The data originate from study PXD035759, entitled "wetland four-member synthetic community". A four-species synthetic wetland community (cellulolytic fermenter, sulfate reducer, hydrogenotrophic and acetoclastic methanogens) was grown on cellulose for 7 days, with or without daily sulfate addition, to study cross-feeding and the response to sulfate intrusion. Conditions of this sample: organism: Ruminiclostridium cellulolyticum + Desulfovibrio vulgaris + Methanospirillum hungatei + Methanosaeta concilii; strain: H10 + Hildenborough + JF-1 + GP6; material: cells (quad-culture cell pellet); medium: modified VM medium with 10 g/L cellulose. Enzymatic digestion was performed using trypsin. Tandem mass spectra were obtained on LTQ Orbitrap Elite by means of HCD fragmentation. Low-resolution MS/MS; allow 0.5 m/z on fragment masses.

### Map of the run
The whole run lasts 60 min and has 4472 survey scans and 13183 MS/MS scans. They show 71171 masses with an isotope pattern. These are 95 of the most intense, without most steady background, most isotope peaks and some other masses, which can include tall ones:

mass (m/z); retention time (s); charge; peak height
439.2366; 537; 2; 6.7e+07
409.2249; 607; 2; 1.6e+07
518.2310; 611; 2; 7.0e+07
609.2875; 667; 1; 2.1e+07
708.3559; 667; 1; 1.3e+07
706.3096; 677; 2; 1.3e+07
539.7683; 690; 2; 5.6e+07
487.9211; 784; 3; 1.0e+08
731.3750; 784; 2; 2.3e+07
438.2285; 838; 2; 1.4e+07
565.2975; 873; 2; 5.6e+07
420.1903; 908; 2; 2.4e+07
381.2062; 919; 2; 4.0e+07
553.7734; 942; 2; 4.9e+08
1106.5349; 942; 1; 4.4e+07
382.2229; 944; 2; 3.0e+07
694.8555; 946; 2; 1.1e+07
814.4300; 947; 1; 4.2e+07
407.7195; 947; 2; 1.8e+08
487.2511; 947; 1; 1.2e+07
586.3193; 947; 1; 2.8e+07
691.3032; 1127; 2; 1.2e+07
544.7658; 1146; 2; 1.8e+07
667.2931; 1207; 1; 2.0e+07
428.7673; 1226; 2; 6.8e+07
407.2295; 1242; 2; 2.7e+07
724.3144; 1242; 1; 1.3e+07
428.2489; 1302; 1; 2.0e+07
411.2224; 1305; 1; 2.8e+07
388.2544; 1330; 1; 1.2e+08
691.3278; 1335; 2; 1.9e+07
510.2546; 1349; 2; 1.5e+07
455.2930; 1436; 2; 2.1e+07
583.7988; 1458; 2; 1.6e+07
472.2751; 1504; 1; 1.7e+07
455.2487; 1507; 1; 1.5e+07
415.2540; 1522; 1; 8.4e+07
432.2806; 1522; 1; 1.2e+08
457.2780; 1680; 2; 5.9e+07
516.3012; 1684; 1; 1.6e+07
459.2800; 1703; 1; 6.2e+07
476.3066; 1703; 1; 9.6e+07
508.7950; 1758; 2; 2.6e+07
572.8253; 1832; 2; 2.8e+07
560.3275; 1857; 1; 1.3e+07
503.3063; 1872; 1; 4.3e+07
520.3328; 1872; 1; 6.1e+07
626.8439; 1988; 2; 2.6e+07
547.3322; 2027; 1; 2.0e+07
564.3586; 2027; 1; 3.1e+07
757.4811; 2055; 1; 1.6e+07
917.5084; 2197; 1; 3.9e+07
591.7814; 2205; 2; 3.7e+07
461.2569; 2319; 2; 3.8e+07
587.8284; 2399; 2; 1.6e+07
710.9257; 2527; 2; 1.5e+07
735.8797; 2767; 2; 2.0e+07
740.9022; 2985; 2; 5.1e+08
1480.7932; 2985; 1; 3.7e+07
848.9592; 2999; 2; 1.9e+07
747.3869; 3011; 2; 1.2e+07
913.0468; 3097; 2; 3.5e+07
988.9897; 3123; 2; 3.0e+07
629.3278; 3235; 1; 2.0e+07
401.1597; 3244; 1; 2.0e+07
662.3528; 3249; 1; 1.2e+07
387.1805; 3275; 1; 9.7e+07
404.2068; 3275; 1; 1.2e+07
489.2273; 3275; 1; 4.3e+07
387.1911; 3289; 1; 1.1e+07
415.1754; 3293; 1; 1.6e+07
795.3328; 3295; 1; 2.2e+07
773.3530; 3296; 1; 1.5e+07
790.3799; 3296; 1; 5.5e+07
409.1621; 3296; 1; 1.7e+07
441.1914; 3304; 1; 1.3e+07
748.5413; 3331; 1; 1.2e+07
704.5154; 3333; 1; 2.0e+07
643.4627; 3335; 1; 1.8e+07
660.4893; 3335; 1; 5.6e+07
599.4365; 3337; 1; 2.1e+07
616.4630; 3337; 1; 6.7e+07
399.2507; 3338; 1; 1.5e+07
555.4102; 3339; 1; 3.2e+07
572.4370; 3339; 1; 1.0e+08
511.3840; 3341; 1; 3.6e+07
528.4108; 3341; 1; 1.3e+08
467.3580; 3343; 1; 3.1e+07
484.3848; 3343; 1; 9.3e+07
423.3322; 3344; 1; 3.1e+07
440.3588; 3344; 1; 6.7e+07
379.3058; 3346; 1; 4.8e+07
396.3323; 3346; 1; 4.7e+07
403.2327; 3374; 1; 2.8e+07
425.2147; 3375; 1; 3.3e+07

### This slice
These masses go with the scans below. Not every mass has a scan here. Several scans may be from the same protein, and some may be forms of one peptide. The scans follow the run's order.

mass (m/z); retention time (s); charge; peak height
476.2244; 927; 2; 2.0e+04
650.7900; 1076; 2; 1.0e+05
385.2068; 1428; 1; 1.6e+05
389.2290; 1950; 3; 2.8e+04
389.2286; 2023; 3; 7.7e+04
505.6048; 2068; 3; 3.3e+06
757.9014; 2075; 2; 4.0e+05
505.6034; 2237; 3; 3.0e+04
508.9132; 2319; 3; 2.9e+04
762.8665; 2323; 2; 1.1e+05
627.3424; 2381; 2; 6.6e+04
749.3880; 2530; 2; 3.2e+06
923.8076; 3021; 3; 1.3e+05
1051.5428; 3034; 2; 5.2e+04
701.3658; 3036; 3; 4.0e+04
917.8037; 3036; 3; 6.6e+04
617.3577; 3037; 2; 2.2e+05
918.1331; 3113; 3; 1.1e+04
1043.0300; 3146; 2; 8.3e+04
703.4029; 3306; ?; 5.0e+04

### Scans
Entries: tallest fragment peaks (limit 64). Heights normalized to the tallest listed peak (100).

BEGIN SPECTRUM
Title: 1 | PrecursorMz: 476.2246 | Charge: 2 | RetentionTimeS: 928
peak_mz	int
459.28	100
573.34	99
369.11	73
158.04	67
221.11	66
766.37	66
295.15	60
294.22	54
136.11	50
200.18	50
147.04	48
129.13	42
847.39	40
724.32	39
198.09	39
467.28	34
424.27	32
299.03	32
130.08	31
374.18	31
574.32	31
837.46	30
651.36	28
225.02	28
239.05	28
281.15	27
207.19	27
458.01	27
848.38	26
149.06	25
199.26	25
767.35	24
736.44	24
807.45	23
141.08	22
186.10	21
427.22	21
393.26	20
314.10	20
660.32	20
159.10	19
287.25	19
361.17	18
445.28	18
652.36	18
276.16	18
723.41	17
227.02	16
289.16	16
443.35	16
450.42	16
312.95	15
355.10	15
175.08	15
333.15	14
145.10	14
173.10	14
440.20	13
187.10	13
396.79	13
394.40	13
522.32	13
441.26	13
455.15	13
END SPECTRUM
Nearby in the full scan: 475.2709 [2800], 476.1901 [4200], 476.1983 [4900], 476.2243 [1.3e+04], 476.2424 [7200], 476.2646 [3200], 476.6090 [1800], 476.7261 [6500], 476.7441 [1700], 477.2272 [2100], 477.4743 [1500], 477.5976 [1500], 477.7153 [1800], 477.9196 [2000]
Matched peaks: 147.04: y1, 294.22: y2, 393.26: y3, 522.32: y4, 651.36: y5, 766.37: y6, 837.46: y7, 186.10: b2, 129.13: y1-H2O, 276.16: y2-H2O, 158.04: a2, 467.28: precursor-H2O++, 767.35: y6 M+1
Ranking:
1. NADEEVFK [0.99]
Source protein: Regulatory protein, MerR (Ccel_0091, B8I4C5)

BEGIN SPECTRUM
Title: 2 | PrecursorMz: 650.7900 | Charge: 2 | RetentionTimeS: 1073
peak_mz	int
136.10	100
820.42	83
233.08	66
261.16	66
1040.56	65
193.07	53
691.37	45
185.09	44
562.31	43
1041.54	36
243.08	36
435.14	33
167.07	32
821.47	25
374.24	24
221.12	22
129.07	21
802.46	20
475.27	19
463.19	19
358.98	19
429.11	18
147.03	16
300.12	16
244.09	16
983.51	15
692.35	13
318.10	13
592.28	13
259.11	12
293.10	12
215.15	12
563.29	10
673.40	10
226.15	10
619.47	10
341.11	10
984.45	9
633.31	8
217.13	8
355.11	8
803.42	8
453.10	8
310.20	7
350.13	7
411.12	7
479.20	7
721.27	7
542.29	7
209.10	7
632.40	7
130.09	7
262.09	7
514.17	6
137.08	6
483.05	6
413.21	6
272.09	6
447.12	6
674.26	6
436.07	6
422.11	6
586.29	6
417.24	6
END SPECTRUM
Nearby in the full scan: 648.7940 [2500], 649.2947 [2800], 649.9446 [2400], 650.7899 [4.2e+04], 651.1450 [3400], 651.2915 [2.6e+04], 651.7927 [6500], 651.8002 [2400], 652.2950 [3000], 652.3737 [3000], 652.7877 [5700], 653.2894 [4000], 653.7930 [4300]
Matched peaks: 147.03: y1, 261.16: y2, 374.24: y3, 475.27: y4, 562.31: y5, 691.37: y6, 820.42: y7, 983.51: y8, 1040.56: y9, 586.29: y10++, 318.10: b3, 129.07: y1-H2O, 673.40: y6-H2O, 802.46: y7-H2O, 300.12: b3-H2O, 463.19: b4-H2O, 592.28: b5-H2O, 721.27: b6-H2O, 233.08: a2, 453.10: a4, 243.08: b2-H2O or y2-H2O, 136.10: imm(Y), 563.29: y5 M+1, 692.35: y6 M+1, 821.47: y7 M+1, 984.45: y8 M+1, 1041.54: y9 M+1
Ranking:
1. EMGYEESTINK [0.99]
Source protein: Regulatory protein RecX (recX, B8I7D3)

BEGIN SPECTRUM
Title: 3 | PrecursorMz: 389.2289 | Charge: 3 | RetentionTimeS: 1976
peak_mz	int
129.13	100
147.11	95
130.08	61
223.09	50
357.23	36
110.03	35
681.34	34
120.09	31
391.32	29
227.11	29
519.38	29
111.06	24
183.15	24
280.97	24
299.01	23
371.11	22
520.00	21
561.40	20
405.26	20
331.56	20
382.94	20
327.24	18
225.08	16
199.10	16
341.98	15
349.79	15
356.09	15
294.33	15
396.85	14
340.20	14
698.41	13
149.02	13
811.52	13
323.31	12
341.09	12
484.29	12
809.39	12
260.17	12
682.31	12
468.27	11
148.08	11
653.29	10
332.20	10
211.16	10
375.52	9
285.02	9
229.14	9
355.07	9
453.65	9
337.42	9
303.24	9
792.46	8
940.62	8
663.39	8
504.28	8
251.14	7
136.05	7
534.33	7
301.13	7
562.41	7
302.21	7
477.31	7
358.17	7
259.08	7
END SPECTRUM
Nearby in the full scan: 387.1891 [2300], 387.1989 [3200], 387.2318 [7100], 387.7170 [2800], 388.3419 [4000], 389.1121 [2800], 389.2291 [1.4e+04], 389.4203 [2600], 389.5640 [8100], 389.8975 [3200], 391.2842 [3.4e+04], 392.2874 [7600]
Matched peaks: 147.11: y1, 260.17: y2, 357.23: y3, 504.28: y4, 561.40: y5, 698.41: y6, 349.79: y6++, 811.52: y7, 940.62: y8, 519.38: y9++, 355.07: b3, 468.27: b4, 303.24: b5++, 331.56: b6++, 809.39: b7, 405.26: b7++, 453.65: b8++, 129.13: y1-H2O, 340.20: y3-NH3, 294.33: b5-H2O++, 327.24: a3, 110.03: imm(H), 120.09: imm(F), 358.17: y3 M+1, 562.41: y5 M+1
Ranking:
1. KPEIHGFPIK [0.99]
Source protein: Thiamine pyrophosphate protein domain protein TPP-binding (Ccel_0555, B8I6P5)

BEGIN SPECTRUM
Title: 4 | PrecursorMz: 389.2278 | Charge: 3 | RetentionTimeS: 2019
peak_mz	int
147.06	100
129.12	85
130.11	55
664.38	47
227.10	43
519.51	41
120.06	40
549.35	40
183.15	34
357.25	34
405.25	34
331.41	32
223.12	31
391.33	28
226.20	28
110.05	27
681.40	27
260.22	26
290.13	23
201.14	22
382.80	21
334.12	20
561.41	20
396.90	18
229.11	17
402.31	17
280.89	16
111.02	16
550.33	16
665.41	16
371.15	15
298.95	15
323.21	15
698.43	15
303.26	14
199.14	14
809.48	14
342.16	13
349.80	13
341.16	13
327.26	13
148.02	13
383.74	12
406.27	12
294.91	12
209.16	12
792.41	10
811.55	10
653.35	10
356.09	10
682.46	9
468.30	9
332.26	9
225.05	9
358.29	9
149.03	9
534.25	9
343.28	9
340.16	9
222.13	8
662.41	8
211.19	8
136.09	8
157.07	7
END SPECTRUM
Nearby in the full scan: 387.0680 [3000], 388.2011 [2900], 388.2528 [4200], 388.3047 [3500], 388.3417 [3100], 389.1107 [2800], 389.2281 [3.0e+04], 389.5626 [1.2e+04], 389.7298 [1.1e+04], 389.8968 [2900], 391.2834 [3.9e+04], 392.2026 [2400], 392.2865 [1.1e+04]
The same precursor as scan 3. Shared peaks include that scan's y1, y2, y3, y5, y6, y6++, y7 and y9++.
Matched peaks: 147.06: y1, 260.22: y2, 357.25: y3, 561.41: y5, 698.43: y6, 349.80: y6++, 811.55: y7, 519.51: y9++, 226.20: b2, 468.30: b4, 303.26: b5++, 662.41: b6, 809.48: b7, 405.25: b7++, 129.12: y1-H2O, 209.16: b2-NH3, 327.26: a3, 110.05: imm(H), 120.06: imm(F), 358.29: y3 M+1
Ranking:
1. KPEIHGFPIK [0.99]
Source protein: Thiamine pyrophosphate protein domain protein TPP-binding (Ccel_0555, B8I6P5)

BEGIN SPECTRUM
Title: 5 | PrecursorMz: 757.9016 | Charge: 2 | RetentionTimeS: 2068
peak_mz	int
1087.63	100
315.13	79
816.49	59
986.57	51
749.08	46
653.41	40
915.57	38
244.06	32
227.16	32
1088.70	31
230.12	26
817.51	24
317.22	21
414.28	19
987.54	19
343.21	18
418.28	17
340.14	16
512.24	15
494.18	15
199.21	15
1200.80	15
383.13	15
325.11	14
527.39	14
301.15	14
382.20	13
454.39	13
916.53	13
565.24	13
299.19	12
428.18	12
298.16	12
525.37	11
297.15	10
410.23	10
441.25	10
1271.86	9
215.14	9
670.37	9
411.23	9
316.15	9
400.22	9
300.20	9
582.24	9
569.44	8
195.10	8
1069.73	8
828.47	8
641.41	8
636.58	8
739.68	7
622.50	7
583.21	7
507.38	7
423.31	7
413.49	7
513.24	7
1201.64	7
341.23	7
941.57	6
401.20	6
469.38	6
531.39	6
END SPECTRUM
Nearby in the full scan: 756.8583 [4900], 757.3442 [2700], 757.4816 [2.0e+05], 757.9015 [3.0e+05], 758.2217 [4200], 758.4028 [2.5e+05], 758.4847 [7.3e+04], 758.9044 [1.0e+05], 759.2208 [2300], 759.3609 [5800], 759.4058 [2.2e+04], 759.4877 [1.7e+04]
Matched peaks: 317.22: y3, 454.39: y4, 525.37: y5, 653.41: y7, 816.49: y8, 915.57: y9, 986.57: y10, 1087.63: y11, 1200.80: y12, 1271.86: y13, 244.06: b2, 315.13: b3, 428.18: b4, 299.19: y3-H2O, 507.38: y5-H2O, 227.16: b2-NH3, 297.15: b3-H2O, 298.16: b3-NH3, 410.23: b4-H2O, 512.24: b5-NH3, 582.24: b6-H2O, 400.22: a4, 749.08: precursor-H2O++, 513.24: b5-NH3 M+1, 817.51: y8 M+1, 916.53: y9 M+1, 987.54: y10 M+1, 1088.70: y11 M+1, 1201.64: y12 M+1
Ranking:
1. QDAITAVYGAAHGIK [0.99]
Source protein: Pyrophosphate--fructose 6-phosphate 1-phosphotransferase (pfp, B8I4R1)

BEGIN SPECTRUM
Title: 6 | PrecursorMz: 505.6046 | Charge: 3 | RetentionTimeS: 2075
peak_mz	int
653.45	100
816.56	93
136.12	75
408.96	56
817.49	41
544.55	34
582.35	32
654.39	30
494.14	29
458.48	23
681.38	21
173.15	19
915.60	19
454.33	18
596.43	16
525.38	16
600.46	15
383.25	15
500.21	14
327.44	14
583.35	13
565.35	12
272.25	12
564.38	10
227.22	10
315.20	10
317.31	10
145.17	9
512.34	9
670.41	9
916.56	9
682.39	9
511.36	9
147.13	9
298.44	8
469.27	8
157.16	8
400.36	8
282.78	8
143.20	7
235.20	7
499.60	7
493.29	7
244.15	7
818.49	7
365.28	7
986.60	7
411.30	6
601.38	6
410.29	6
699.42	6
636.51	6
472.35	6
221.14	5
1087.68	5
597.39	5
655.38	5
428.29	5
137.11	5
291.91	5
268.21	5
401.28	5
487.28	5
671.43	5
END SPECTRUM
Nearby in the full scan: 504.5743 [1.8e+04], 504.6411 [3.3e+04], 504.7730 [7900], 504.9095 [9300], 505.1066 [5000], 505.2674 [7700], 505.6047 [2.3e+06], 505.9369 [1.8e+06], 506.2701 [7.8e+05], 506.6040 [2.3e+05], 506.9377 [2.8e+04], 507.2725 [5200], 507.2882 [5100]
Same neutral mass as scan 5, in a different charge state and at about the same time. Shared peaks include scan 5's y3, y4, y5, y7, y8, y9, y10 and y11.
Matched peaks: 147.13: y1, 317.31: y3, 454.33: y4, 525.38: y5, 596.43: y6, 653.45: y7, 327.44: y7++, 816.56: y8, 408.96: y8++, 915.60: y9, 458.48: y9++, 986.60: y10, 494.14: y10++, 1087.68: y11, 544.55: y11++, 244.15: b2, 315.20: b3, 428.29: b4, 699.42: b7, 227.22: b2-NH3, 410.29: b4-H2O, 411.30: b4-NH3, 511.36: b5-H2O, 512.34: b5-NH3, 582.35: b6-H2O, 681.38: b7-H2O, 136.12: imm(Y), 597.39: y6 M+1, 654.39: y7 M+1, 682.39: b7-H2O M+1, 817.49: y8 M+1, 916.56: y9 M+1
Ranking:
1. QDAITAVYGAAHGIK [0.99]
Source protein: Pyrophosphate--fructose 6-phosphate 1-phosphotransferase (pfp, B8I4R1)

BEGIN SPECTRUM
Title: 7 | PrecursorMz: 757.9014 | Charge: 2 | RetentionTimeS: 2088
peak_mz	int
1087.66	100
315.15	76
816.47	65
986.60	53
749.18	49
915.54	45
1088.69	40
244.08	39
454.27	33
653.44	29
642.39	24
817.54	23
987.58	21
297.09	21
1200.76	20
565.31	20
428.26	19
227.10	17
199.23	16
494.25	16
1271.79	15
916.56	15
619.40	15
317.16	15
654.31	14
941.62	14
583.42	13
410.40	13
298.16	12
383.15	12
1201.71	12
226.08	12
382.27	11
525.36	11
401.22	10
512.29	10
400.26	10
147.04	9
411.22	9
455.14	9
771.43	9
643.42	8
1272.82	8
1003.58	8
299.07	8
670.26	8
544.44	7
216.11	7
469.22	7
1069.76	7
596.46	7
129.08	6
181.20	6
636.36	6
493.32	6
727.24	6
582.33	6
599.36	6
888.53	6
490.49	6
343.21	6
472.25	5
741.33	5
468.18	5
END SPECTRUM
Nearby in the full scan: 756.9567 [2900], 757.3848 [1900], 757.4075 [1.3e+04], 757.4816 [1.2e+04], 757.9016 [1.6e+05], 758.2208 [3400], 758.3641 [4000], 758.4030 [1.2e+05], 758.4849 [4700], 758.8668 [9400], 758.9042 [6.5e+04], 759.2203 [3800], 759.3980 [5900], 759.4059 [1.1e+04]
Same precursor as scan 5 and at about the same time. The peaks in common include scan 5's y5, y7, y8, y9, y10, y11, y12 and y13.
Matched peaks: 147.04: y1, 317.16: y3, 454.27: y4, 525.36: y5, 596.46: y6, 653.44: y7, 816.47: y8, 915.54: y9, 986.60: y10, 1087.66: y11, 544.44: y11++, 1200.76: y12, 1271.79: y13, 244.08: b2, 315.15: b3, 428.26: b4, 129.08: y1-H2O, 1069.76: y11-H2O, 226.08: b2-H2O, 227.10: b2-NH3, 297.09: b3-H2O, 512.29: b5-NH3, 582.33: b6-H2O, 583.42: b6-NH3, 216.11: a2, 400.26: a4, 749.18: precursor-H2O++, 455.14: y4 M+1, 654.31: y7 M+1, 817.54: y8 M+1, 916.56: y9 M+1, 987.58: y10 M+1, 1088.69: y11 M+1, 1201.71: y12 M+1, 1272.82: y13 M+1
Ranking:
1. QDAITAVYGAAHGIK [0.99]
Source protein: Pyrophosphate--fructose 6-phosphate 1-phosphotransferase (pfp, B8I4R1)

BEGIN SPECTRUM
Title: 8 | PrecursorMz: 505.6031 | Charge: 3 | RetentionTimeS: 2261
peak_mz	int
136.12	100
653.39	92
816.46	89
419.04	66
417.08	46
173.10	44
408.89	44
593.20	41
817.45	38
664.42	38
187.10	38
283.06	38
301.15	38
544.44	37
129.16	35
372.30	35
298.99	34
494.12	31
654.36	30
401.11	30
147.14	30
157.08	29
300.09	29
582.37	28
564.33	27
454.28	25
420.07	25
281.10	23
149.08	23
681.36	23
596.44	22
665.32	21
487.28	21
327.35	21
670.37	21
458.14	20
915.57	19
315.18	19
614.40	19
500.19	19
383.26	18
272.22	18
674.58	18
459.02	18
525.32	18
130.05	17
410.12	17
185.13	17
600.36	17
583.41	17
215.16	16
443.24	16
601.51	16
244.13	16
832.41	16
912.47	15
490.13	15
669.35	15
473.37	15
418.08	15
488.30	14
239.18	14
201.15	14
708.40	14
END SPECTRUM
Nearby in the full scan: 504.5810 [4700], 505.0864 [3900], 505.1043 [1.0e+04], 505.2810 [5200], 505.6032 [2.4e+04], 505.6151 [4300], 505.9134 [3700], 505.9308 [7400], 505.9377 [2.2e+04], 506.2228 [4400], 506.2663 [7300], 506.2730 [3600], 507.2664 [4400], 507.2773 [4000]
Same neutral mass as scan 7, at another charge, but 3 min later. Recurring here: that scan's y1, y4, y5, y6, y7, y8, y9 and y11++.
Matched peaks: 147.14: y1, 454.28: y4, 525.32: y5, 596.44: y6, 653.39: y7, 327.35: y7++, 816.46: y8, 408.89: y8++, 915.57: y9, 458.14: y9++, 494.12: y10++, 544.44: y11++, 401.11: y12+++, 244.13: b2, 315.18: b3, 600.36: b6, 129.16: y1-H2O, 582.37: b6-H2O, 136.12: imm(Y), 654.36: y7 M+1, 817.45: y8 M+1
Ranking:
1. QDAITAVYGAAHGIK [0.99]
Source protein: Pyrophosphate--fructose 6-phosphate 1-phosphotransferase (pfp, B8I4R1)

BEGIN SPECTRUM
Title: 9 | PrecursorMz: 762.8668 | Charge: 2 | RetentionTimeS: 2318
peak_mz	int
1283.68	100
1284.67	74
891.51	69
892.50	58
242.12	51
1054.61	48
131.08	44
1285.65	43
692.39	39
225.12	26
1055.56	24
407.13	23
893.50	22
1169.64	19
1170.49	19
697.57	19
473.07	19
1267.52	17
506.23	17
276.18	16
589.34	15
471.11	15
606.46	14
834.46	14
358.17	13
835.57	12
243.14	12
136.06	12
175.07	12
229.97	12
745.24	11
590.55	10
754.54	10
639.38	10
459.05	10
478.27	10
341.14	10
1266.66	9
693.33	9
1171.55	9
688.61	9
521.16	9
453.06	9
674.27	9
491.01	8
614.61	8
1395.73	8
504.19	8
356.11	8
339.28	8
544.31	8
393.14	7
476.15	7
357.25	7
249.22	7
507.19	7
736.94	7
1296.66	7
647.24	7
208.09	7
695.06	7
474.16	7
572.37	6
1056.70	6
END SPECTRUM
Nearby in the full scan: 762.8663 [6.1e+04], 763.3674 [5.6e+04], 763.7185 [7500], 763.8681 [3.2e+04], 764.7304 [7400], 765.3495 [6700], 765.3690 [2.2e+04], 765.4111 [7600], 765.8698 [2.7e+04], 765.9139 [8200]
Matched peaks: 175.07: y1, 276.18: y2, 407.13: y3, 506.23: y4, 692.39: y5, 834.46: y7, 891.51: y8, 1054.61: y9, 1169.64: y10, 1283.68: y11, 242.12: b2, 356.11: b3, 471.11: b4, 1266.66: y11-NH3, 697.57: y12-H2O++, 225.12: b2-NH3, 339.28: b3-NH3, 453.06: b4-H2O, 745.24: b7-NH3, 674.27: b6-NH3 or y5-H2O, 136.06: imm(Y), 507.19: y4 M+1, 693.33: y5 M+1, 1055.56: y9 M+1, 1284.67: y11 M+1
Ranking:
1. LQNDYGAAWVMTR [0.99]
Source protein: Acyl-ACP thioesterase (Ccel_2461, B8I625)

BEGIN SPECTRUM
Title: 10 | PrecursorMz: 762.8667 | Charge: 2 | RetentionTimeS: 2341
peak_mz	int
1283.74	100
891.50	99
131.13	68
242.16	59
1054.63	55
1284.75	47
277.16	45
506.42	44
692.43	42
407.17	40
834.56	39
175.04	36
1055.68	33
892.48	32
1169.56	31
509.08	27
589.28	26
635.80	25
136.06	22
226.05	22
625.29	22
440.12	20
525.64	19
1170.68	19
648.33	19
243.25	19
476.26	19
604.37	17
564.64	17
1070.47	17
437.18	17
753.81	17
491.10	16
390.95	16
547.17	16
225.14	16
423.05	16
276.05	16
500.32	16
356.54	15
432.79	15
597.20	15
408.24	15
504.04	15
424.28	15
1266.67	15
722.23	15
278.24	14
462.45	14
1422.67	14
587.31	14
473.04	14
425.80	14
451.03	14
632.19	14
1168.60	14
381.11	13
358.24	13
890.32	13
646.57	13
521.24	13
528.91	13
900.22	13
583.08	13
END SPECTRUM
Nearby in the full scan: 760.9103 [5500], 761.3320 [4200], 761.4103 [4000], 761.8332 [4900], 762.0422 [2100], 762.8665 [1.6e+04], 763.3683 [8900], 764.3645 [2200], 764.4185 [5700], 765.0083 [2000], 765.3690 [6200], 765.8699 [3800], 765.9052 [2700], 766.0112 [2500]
The same precursor as scan 9 and at about the same time. The peaks in common include that scan's y3, y4, y5, y7, y8, y9, y10 and y11.
Matched peaks: 175.04: y1, 276.05: y2, 407.17: y3, 506.42: y4, 692.43: y5, 834.56: y7, 891.50: y8, 1054.63: y9, 1169.56: y10, 1283.74: y11, 242.16: b2, 1266.67: y11-NH3, 225.14: b2-NH3, 753.81: precursor-H2O++, 136.06: imm(Y), 408.24: y3 M+1, 892.48: y8 M+1, 1055.68: y9 M+1, 1170.68: y10 M+1, 1284.75: y11 M+1
Ranking:
1. LQNDYGAAWVMTR [0.99]
Source protein: Acyl-ACP thioesterase (Ccel_2461, B8I625)

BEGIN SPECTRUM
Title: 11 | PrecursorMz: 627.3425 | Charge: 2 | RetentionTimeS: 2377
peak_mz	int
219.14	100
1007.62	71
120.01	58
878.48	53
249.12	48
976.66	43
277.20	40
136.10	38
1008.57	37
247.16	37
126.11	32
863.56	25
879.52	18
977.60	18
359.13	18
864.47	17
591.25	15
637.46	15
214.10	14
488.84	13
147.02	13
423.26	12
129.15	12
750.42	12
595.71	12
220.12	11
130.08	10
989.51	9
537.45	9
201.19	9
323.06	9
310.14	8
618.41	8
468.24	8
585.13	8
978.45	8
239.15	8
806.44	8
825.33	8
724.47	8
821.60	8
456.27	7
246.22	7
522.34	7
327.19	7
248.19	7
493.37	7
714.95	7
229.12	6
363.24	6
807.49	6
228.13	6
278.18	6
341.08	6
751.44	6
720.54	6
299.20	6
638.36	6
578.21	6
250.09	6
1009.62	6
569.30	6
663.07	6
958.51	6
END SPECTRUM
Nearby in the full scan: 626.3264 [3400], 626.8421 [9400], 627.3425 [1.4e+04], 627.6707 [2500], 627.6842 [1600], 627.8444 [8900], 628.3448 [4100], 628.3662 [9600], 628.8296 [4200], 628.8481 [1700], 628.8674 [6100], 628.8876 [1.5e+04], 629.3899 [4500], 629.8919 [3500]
Matched peaks: 147.02: y1, 310.14: y2, 423.26: y3, 522.34: y4, 637.46: y5, 750.42: y6, 821.60: y7, 878.48: y8, 1007.62: y9, 247.16: b2, 129.15: y1-H2O, 989.51: y9-H2O, 229.12: b2-H2O, 359.13: b3-NH3, 219.14: a2, 618.41: precursor-H2O++, 136.10: imm(Y), 638.36: y5 M+1, 751.44: y6 M+1, 879.52: y8 M+1, 1008.57: y9 M+1
Ranking:
1. FVEGAIDVIYK [0.99]
Source protein: Glutamate--tRNA ligase (gltX, B8I450)

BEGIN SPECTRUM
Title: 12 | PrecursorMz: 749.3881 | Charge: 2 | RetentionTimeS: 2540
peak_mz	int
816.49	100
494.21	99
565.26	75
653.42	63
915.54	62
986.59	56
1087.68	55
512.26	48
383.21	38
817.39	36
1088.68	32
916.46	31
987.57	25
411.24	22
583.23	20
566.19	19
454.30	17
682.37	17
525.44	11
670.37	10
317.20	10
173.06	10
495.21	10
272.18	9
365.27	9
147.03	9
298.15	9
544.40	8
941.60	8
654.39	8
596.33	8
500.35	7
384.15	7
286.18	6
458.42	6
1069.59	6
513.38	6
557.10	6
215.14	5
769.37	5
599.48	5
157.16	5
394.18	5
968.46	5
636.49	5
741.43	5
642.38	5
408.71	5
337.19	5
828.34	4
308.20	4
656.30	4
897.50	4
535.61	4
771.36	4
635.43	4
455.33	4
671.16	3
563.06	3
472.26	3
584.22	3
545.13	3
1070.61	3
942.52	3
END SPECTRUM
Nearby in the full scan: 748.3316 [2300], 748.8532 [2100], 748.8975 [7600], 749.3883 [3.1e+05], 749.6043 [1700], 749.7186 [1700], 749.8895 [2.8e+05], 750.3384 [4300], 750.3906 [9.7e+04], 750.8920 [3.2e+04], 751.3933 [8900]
Relative to scan 8, the neutral mass is about 17.03 Da lighter. Shared peaks include scan 8's y5, y6, y7, y8, y8++, y9, y9++ and y11++. Moved by the same mass: that scan's b3 to 298.15, b6 to 583.23.
Matched peaks: 147.03: y1, 317.20: y3, 454.30: y4, 525.44: y5, 596.33: y6, 653.42: y7, 816.49: y8, 408.71: y8++, 915.54: y9, 458.42: y9++, 986.59: y10, 1087.68: y11, 544.40: y11++, 298.15: b3, 411.24: b4, 512.26: b5, 583.23: b6, 682.37: b7, 635.43: y7-H2O, 897.50: y9-H2O, 1069.59: y11-H2O, 394.18: b4-NH3, 565.26: b6-H2O, 828.34: b8-NH3, 383.21: a4, 494.21: b5-H2O or y10++, 455.33: y4 M+1, 513.38: b5 M+1, 584.22: b6 M+1, 817.39: y8 M+1, 916.46: y9 M+1, 987.57: y10 M+1, 1088.68: y11 M+1
Ranking:
1. [Gln->pyro-Glu]-QDAITAVYGAAHGIK [0.99]
Source protein: Pyrophosphate--fructose 6-phosphate 1-phosphotransferase (pfp, B8I4R1)

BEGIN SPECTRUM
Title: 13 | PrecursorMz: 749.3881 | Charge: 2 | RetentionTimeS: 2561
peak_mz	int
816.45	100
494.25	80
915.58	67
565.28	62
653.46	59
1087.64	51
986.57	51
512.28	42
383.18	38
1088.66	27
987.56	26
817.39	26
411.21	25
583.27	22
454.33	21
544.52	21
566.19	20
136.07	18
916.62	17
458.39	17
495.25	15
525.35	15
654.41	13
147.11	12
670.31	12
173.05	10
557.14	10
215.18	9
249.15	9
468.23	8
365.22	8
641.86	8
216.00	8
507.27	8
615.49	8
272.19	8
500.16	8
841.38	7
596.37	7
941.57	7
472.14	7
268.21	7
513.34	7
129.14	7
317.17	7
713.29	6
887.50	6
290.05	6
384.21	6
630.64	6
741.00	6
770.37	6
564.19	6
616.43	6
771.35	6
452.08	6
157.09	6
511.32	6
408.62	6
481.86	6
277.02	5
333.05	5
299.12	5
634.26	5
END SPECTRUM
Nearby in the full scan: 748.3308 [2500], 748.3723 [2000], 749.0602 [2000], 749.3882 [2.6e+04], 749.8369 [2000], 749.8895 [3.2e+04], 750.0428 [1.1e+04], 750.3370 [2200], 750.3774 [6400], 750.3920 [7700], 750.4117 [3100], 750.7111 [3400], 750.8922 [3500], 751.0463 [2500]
Same precursor as scan 12 and at about the same time. Recurring here: scan 12's y6, y7, y8, y9, y9++, y10, y11 and y11++.
Matched peaks: 147.11: y1, 317.17: y3, 454.33: y4, 525.35: y5, 596.37: y6, 653.46: y7, 816.45: y8, 915.58: y9, 458.39: y9++, 986.57: y10, 1087.64: y11, 544.52: y11++, 411.21: b4, 512.28: b5, 583.27: b6, 129.14: y1-H2O, 507.27: y5-H2O, 494.25: b5-H2O, 565.28: b6-H2O, 383.18: a4, 136.07: imm(Y), 513.34: b5 M+1, 654.41: y7 M+1, 817.39: y8 M+1, 916.62: y9 M+1, 987.56: y10 M+1, 1088.66: y11 M+1
Ranking:
1. [Gln->pyro-Glu]-QDAITAVYGAAHGIK [0.99]
Source protein: Pyrophosphate--fructose 6-phosphate 1-phosphotransferase (pfp, B8I4R1)

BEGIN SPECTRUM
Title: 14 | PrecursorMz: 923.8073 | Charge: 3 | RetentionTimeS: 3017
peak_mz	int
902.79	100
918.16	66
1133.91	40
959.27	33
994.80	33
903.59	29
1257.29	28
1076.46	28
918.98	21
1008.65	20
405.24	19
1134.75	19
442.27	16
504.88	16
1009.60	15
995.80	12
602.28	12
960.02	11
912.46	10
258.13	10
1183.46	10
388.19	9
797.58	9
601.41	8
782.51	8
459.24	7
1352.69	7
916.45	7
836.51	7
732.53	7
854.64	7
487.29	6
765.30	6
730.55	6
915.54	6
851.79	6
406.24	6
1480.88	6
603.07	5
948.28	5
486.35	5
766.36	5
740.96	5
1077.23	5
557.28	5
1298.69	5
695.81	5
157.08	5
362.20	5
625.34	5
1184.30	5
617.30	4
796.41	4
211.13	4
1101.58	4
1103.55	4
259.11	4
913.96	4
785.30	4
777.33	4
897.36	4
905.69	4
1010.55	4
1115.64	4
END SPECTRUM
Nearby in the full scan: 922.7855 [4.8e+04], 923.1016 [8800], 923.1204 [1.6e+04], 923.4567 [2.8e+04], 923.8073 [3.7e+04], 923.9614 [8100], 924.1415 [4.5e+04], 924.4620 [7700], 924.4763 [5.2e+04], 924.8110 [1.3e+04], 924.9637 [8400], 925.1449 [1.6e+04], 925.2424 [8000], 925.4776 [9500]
Matched peaks: 442.27: y4, 557.28: y5, 1008.65: y9, 504.88: y9++, 1352.69: y13, 1480.88: y14, 740.96: y14++, 797.58: y15++, 902.79: y17++, 959.27: y18++, 994.80: y19++, 1076.46: y20++, 1133.91: y21++, 1183.46: y22++, 258.13: b2, 405.24: b3, 782.51: b6, 157.08: y1-H2O, 796.41: y7-H2O, 388.19: b3-NH3, 486.35: b4-H2O, 487.29: b4-NH3, 601.41: b5-H2O, 765.30: b6-NH3, 602.28: b5-NH3 or y17+++, 918.16: precursor-H2O+++, 406.24: b3 M+1, 1009.60: y9 M+1
Ranking:
1. QEFVDYALPLIQGESAPPKEDGLPR [0.99]
Source protein: Pyrophosphate--fructose 6-phosphate 1-phosphotransferase (pfp, B8I4R1)

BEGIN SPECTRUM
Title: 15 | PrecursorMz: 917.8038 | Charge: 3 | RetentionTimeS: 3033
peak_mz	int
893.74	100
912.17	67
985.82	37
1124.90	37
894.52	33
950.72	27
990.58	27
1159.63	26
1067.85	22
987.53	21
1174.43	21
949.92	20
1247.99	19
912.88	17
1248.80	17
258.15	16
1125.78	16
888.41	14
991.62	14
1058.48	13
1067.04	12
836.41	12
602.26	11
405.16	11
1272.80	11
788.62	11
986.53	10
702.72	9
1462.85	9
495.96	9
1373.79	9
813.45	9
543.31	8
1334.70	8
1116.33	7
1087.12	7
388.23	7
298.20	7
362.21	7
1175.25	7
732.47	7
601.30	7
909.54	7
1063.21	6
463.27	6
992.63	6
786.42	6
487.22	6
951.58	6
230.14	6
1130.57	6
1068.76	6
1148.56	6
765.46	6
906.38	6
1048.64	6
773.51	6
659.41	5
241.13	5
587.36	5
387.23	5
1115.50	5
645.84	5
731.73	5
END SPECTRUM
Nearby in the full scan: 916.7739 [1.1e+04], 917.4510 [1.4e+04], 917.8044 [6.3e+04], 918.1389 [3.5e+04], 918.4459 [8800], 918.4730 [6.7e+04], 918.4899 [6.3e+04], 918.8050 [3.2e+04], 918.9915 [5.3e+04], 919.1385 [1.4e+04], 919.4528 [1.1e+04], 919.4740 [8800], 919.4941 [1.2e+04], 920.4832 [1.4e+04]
Matched peaks: 990.58: y9, 495.96: y9++, 1148.56: y11, 1334.70: y13, 1462.85: y14, 788.62: y15++, 949.92: y18++, 985.82: y19++, 1067.04: y20++, 1124.90: y21++, 1174.43: y22++, 1247.99: y23++, 258.15: b2, 405.16: b3, 1130.57: y11-H2O, 241.13: b2-NH3, 387.23: b3-H2O, 388.23: b3-NH3, 487.22: b4-NH3, 601.30: b5-H2O, 602.26: b5-NH3, 765.46: b6-NH3, 1159.63: b10-NH3, 1272.80: b11-NH3, 230.14: a2, 893.74: y17++ or y8, 912.17: precursor-H2O+++, 991.62: y9 M+1
Ranking:
1. QEFVDYALPLIQGESAPPKED[Dehydrated]GLPR [0.50]
2. QEFVDYALPLIQGESAPPKE[Dehydrated]DGLPR [0.30]
Source protein: Pyrophosphate--fructose 6-phosphate 1-phosphotransferase (pfp, B8I4R1), if the peptide is right

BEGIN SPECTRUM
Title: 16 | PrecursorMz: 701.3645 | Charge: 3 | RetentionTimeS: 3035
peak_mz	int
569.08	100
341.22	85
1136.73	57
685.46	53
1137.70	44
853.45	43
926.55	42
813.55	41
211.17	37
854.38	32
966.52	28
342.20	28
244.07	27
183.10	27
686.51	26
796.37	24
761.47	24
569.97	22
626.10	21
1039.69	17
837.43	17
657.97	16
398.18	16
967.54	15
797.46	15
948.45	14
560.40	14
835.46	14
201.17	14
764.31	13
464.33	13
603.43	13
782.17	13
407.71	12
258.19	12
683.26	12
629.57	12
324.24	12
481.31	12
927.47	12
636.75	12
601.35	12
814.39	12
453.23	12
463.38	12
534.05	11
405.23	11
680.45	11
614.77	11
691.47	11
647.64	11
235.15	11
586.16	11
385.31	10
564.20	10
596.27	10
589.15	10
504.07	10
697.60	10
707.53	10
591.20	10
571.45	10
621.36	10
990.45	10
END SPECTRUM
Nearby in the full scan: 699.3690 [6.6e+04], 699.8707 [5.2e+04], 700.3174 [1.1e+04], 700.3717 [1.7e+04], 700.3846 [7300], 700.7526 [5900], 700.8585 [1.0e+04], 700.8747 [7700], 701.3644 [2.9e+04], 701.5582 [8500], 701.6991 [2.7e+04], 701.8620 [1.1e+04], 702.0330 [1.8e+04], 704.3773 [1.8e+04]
Against scan 14, this peptide measures about 667.33 Da lighter. Recurring here: scan 14's b2 and b3. Moved by the same mass, divided by the ion's charge: that scan's y9 to 341.22 (y3 here), y13 to 685.46 (y7 here), y14 to 813.55 (y8 here), y17++ to 569.08 (y11++ here).
Matched peaks: 341.22: y3, 685.46: y7, 813.55: y8, 926.55: y9, 1039.69: y10, 1136.73: y11, 569.08: y11++, 258.19: b2, 405.23: b3, 853.45: b7, 966.52: b8, 589.15: b10++, 324.24: y3-NH3, 481.31: y5-H2O, 601.35: b5-H2O, 835.46: b7-H2O, 686.51: y7 M+1, 814.39: y8 M+1, 927.47: y9 M+1, 967.54: b8 M+1, 1137.70: y11 M+1
Ranking:
1. QEFVDYALPLIQGESAPPK [0.99]
Source protein: Pyrophosphate--fructose 6-phosphate 1-phosphotransferase (pfp, B8I4R1)

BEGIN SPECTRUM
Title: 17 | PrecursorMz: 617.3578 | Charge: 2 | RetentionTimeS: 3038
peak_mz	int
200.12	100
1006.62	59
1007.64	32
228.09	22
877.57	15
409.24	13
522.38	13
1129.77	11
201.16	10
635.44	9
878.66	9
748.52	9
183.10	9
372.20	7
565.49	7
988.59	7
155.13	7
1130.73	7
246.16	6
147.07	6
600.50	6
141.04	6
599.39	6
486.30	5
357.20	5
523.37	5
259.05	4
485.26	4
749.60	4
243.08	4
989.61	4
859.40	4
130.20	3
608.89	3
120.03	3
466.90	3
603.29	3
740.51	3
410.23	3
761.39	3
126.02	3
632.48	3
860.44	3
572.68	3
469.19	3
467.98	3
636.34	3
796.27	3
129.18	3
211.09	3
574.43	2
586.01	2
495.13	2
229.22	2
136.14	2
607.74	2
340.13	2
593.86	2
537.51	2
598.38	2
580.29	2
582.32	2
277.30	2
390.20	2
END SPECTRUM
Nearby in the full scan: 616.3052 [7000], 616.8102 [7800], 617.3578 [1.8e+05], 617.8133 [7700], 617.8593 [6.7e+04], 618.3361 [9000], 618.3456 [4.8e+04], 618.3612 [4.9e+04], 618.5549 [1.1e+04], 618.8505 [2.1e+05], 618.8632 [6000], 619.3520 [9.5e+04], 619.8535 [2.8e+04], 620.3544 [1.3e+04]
Matched peaks: 147.07: y1, 246.16: y2, 409.24: y3, 522.38: y4, 635.44: y5, 748.52: y6, 877.57: y7, 1006.62: y8, 228.09: b2, 357.20: b3, 486.30: b4, 599.39: b5, 129.18: y1-H2O, 130.20: y1-NH3, 211.09: b2-NH3, 340.13: b3-NH3, 469.19: b4-NH3, 582.32: b5-NH3, 200.12: a2, 136.14: imm(Y), 410.23: y3 M+1, 523.37: y4 M+1, 636.34: y5 M+1, 749.60: y6 M+1, 878.66: y7 M+1, 1007.64: y8 M+1
Ranking:
1. NIEELILYVK [0.99]
Source protein: Flavodoxin domain-containing protein (Ccel_0634, B8I791)

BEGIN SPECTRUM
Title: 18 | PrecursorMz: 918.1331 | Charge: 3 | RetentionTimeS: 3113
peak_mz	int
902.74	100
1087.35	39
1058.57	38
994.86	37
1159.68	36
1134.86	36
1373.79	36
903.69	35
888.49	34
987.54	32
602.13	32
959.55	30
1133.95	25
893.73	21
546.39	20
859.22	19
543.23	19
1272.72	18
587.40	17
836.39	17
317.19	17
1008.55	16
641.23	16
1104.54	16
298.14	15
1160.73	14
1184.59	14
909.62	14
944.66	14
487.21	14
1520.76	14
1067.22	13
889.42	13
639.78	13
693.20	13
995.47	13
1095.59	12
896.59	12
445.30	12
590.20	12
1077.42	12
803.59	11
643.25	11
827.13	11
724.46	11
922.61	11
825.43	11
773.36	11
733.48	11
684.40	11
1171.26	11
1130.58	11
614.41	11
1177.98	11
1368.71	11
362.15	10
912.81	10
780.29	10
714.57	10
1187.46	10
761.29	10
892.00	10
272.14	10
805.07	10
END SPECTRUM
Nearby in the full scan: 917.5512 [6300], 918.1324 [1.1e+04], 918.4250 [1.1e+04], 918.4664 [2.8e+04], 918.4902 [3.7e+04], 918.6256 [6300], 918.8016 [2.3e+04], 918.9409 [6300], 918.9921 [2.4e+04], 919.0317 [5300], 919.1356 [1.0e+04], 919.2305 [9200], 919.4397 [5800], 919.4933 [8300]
Compared with scan 14, this peptide measures about 17.02 Da lighter. The peaks in common include scan 14's y9, y17++, y19++ and y21++.
Matched peaks: 272.14: y2, 1008.55: y9, 902.74: y17++, 602.13: y17+++, 994.86: y19++, 1133.95: y21++, 487.21: b4, 836.39: b7, 1159.68: b10, 1272.72: b11, 1184.59: b22++, 1067.22: y20-H2O++, 1160.73: b10 M+1
Ranking:
1. [Gln->pyro-Glu]-QEFVDYALPLIQGESAPPKEDGLPR [0.90]
Source protein: Pyrophosphate--fructose 6-phosphate 1-phosphotransferase (pfp, B8I4R1)

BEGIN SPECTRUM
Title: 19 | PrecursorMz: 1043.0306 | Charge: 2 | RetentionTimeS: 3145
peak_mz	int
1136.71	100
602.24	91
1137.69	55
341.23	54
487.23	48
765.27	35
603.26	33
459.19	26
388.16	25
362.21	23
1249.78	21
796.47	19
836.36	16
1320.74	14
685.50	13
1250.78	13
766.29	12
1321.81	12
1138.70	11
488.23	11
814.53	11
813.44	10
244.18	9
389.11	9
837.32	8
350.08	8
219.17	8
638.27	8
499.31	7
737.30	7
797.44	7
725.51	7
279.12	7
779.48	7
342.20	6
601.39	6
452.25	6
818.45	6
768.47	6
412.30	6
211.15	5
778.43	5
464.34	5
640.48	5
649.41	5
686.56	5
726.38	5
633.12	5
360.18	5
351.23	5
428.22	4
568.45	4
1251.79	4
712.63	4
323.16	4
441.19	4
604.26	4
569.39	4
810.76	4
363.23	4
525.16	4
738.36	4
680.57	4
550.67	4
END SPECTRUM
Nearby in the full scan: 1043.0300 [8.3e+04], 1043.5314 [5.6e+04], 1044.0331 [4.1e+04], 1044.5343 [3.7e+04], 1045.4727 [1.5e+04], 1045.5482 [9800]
Compared with scan 16, the neutral mass is about 17.03 Da lighter. Shared peaks include that scan's y3, y7, y8 and y11. Moved by the same mass: scan 16's b3 to 388.16, b7 to 836.36.
Matched peaks: 244.18: y2, 341.23: y3, 412.30: y4, 499.31: y5, 685.50: y7, 813.44: y8, 1136.71: y11, 1249.78: y12, 1320.74: y13, 388.16: b3, 487.23: b4, 602.24: b5, 765.27: b6, 836.36: b7, 323.16: y3-H2O, 796.47: y8-NH3, 818.45: b7-H2O, 360.18: a3, 459.19: a4, 737.30: a6, 389.11: b3 M+1, 488.23: b4 M+1, 603.26: b5 M+1, 686.56: y7 M+1, 766.29: b6 M+1, 797.44: y8-NH3 M+1, 837.32: b7 M+1, 1137.69: y11 M+1, 1250.78: y12 M+1, 1321.81: y13 M+1
Ranking:
1. [Gln->pyro-Glu]-QEFVDYALPLIQGESAPPK [0.99]
Source protein: Pyrophosphate--fructose 6-phosphate 1-phosphotransferase (pfp, B8I4R1)

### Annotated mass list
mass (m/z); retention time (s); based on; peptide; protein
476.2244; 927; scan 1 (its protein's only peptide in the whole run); NADEEVFK; Regulatory protein, MerR (B8I4C5) (rests on one peptide)
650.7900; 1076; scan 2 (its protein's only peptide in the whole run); EMGYEESTINK; recX (rests on one peptide)
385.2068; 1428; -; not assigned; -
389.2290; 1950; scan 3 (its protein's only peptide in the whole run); KPEIHGFPIK; Thiamine pyrophosphate protein domain protein TPP-binding (B8I6P5) (rests on one peptide)
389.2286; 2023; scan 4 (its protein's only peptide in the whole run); KPEIHGFPIK; Thiamine pyrophosphate protein domain protein TPP-binding (B8I6P5) (rests on one peptide)
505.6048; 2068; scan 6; QDAITAVYGAAHGIK; pfp
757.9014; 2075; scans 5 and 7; QDAITAVYGAAHGIK; pfp
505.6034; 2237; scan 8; QDAITAVYGAAHGIK; pfp
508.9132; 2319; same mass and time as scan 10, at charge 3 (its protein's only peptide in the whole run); LQNDYGAAWVMTR; Acyl-ACP thioesterase (B8I625) (rests on one peptide)
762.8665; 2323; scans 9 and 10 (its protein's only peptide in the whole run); LQNDYGAAWVMTR; Acyl-ACP thioesterase (B8I625) (rests on one peptide)
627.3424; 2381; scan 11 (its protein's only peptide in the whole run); FVEGAIDVIYK; gltX (rests on one peptide)
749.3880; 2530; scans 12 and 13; [Gln->pyro-Glu]-QDAITAVYGAAHGIK; pfp
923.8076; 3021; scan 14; QEFVDYALPLIQGESAPPKEDGLPR; pfp
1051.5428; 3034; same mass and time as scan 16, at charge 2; QEFVDYALPLIQGESAPPK; pfp
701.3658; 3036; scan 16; QEFVDYALPLIQGESAPPK; pfp
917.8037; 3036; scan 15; QEFVDYALPLIQGESAPPKED[Dehydrated]GLPR (only a guess); pfp, if the peptide is right
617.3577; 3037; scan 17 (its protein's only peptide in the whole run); NIEELILYVK; Flavodoxin domain-containing protein (B8I791) (rests on one peptide)
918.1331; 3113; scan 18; [Gln->pyro-Glu]-QEFVDYALPLIQGESAPPKEDGLPR; pfp
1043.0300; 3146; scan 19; [Gln->pyro-Glu]-QEFVDYALPLIQGESAPPK; pfp
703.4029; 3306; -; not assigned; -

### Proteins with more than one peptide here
- Scans 5, 6, 7, 8, 12, 13, 14, 16, 18 and 19: 3 peptides of Pyrophosphate--fructose 6-phosphate 1-phosphotransferase (pfp, B8I4R1). These scans cover residues 34-48 and 380-404 of its 415 residues. Scan 15 may belong here too.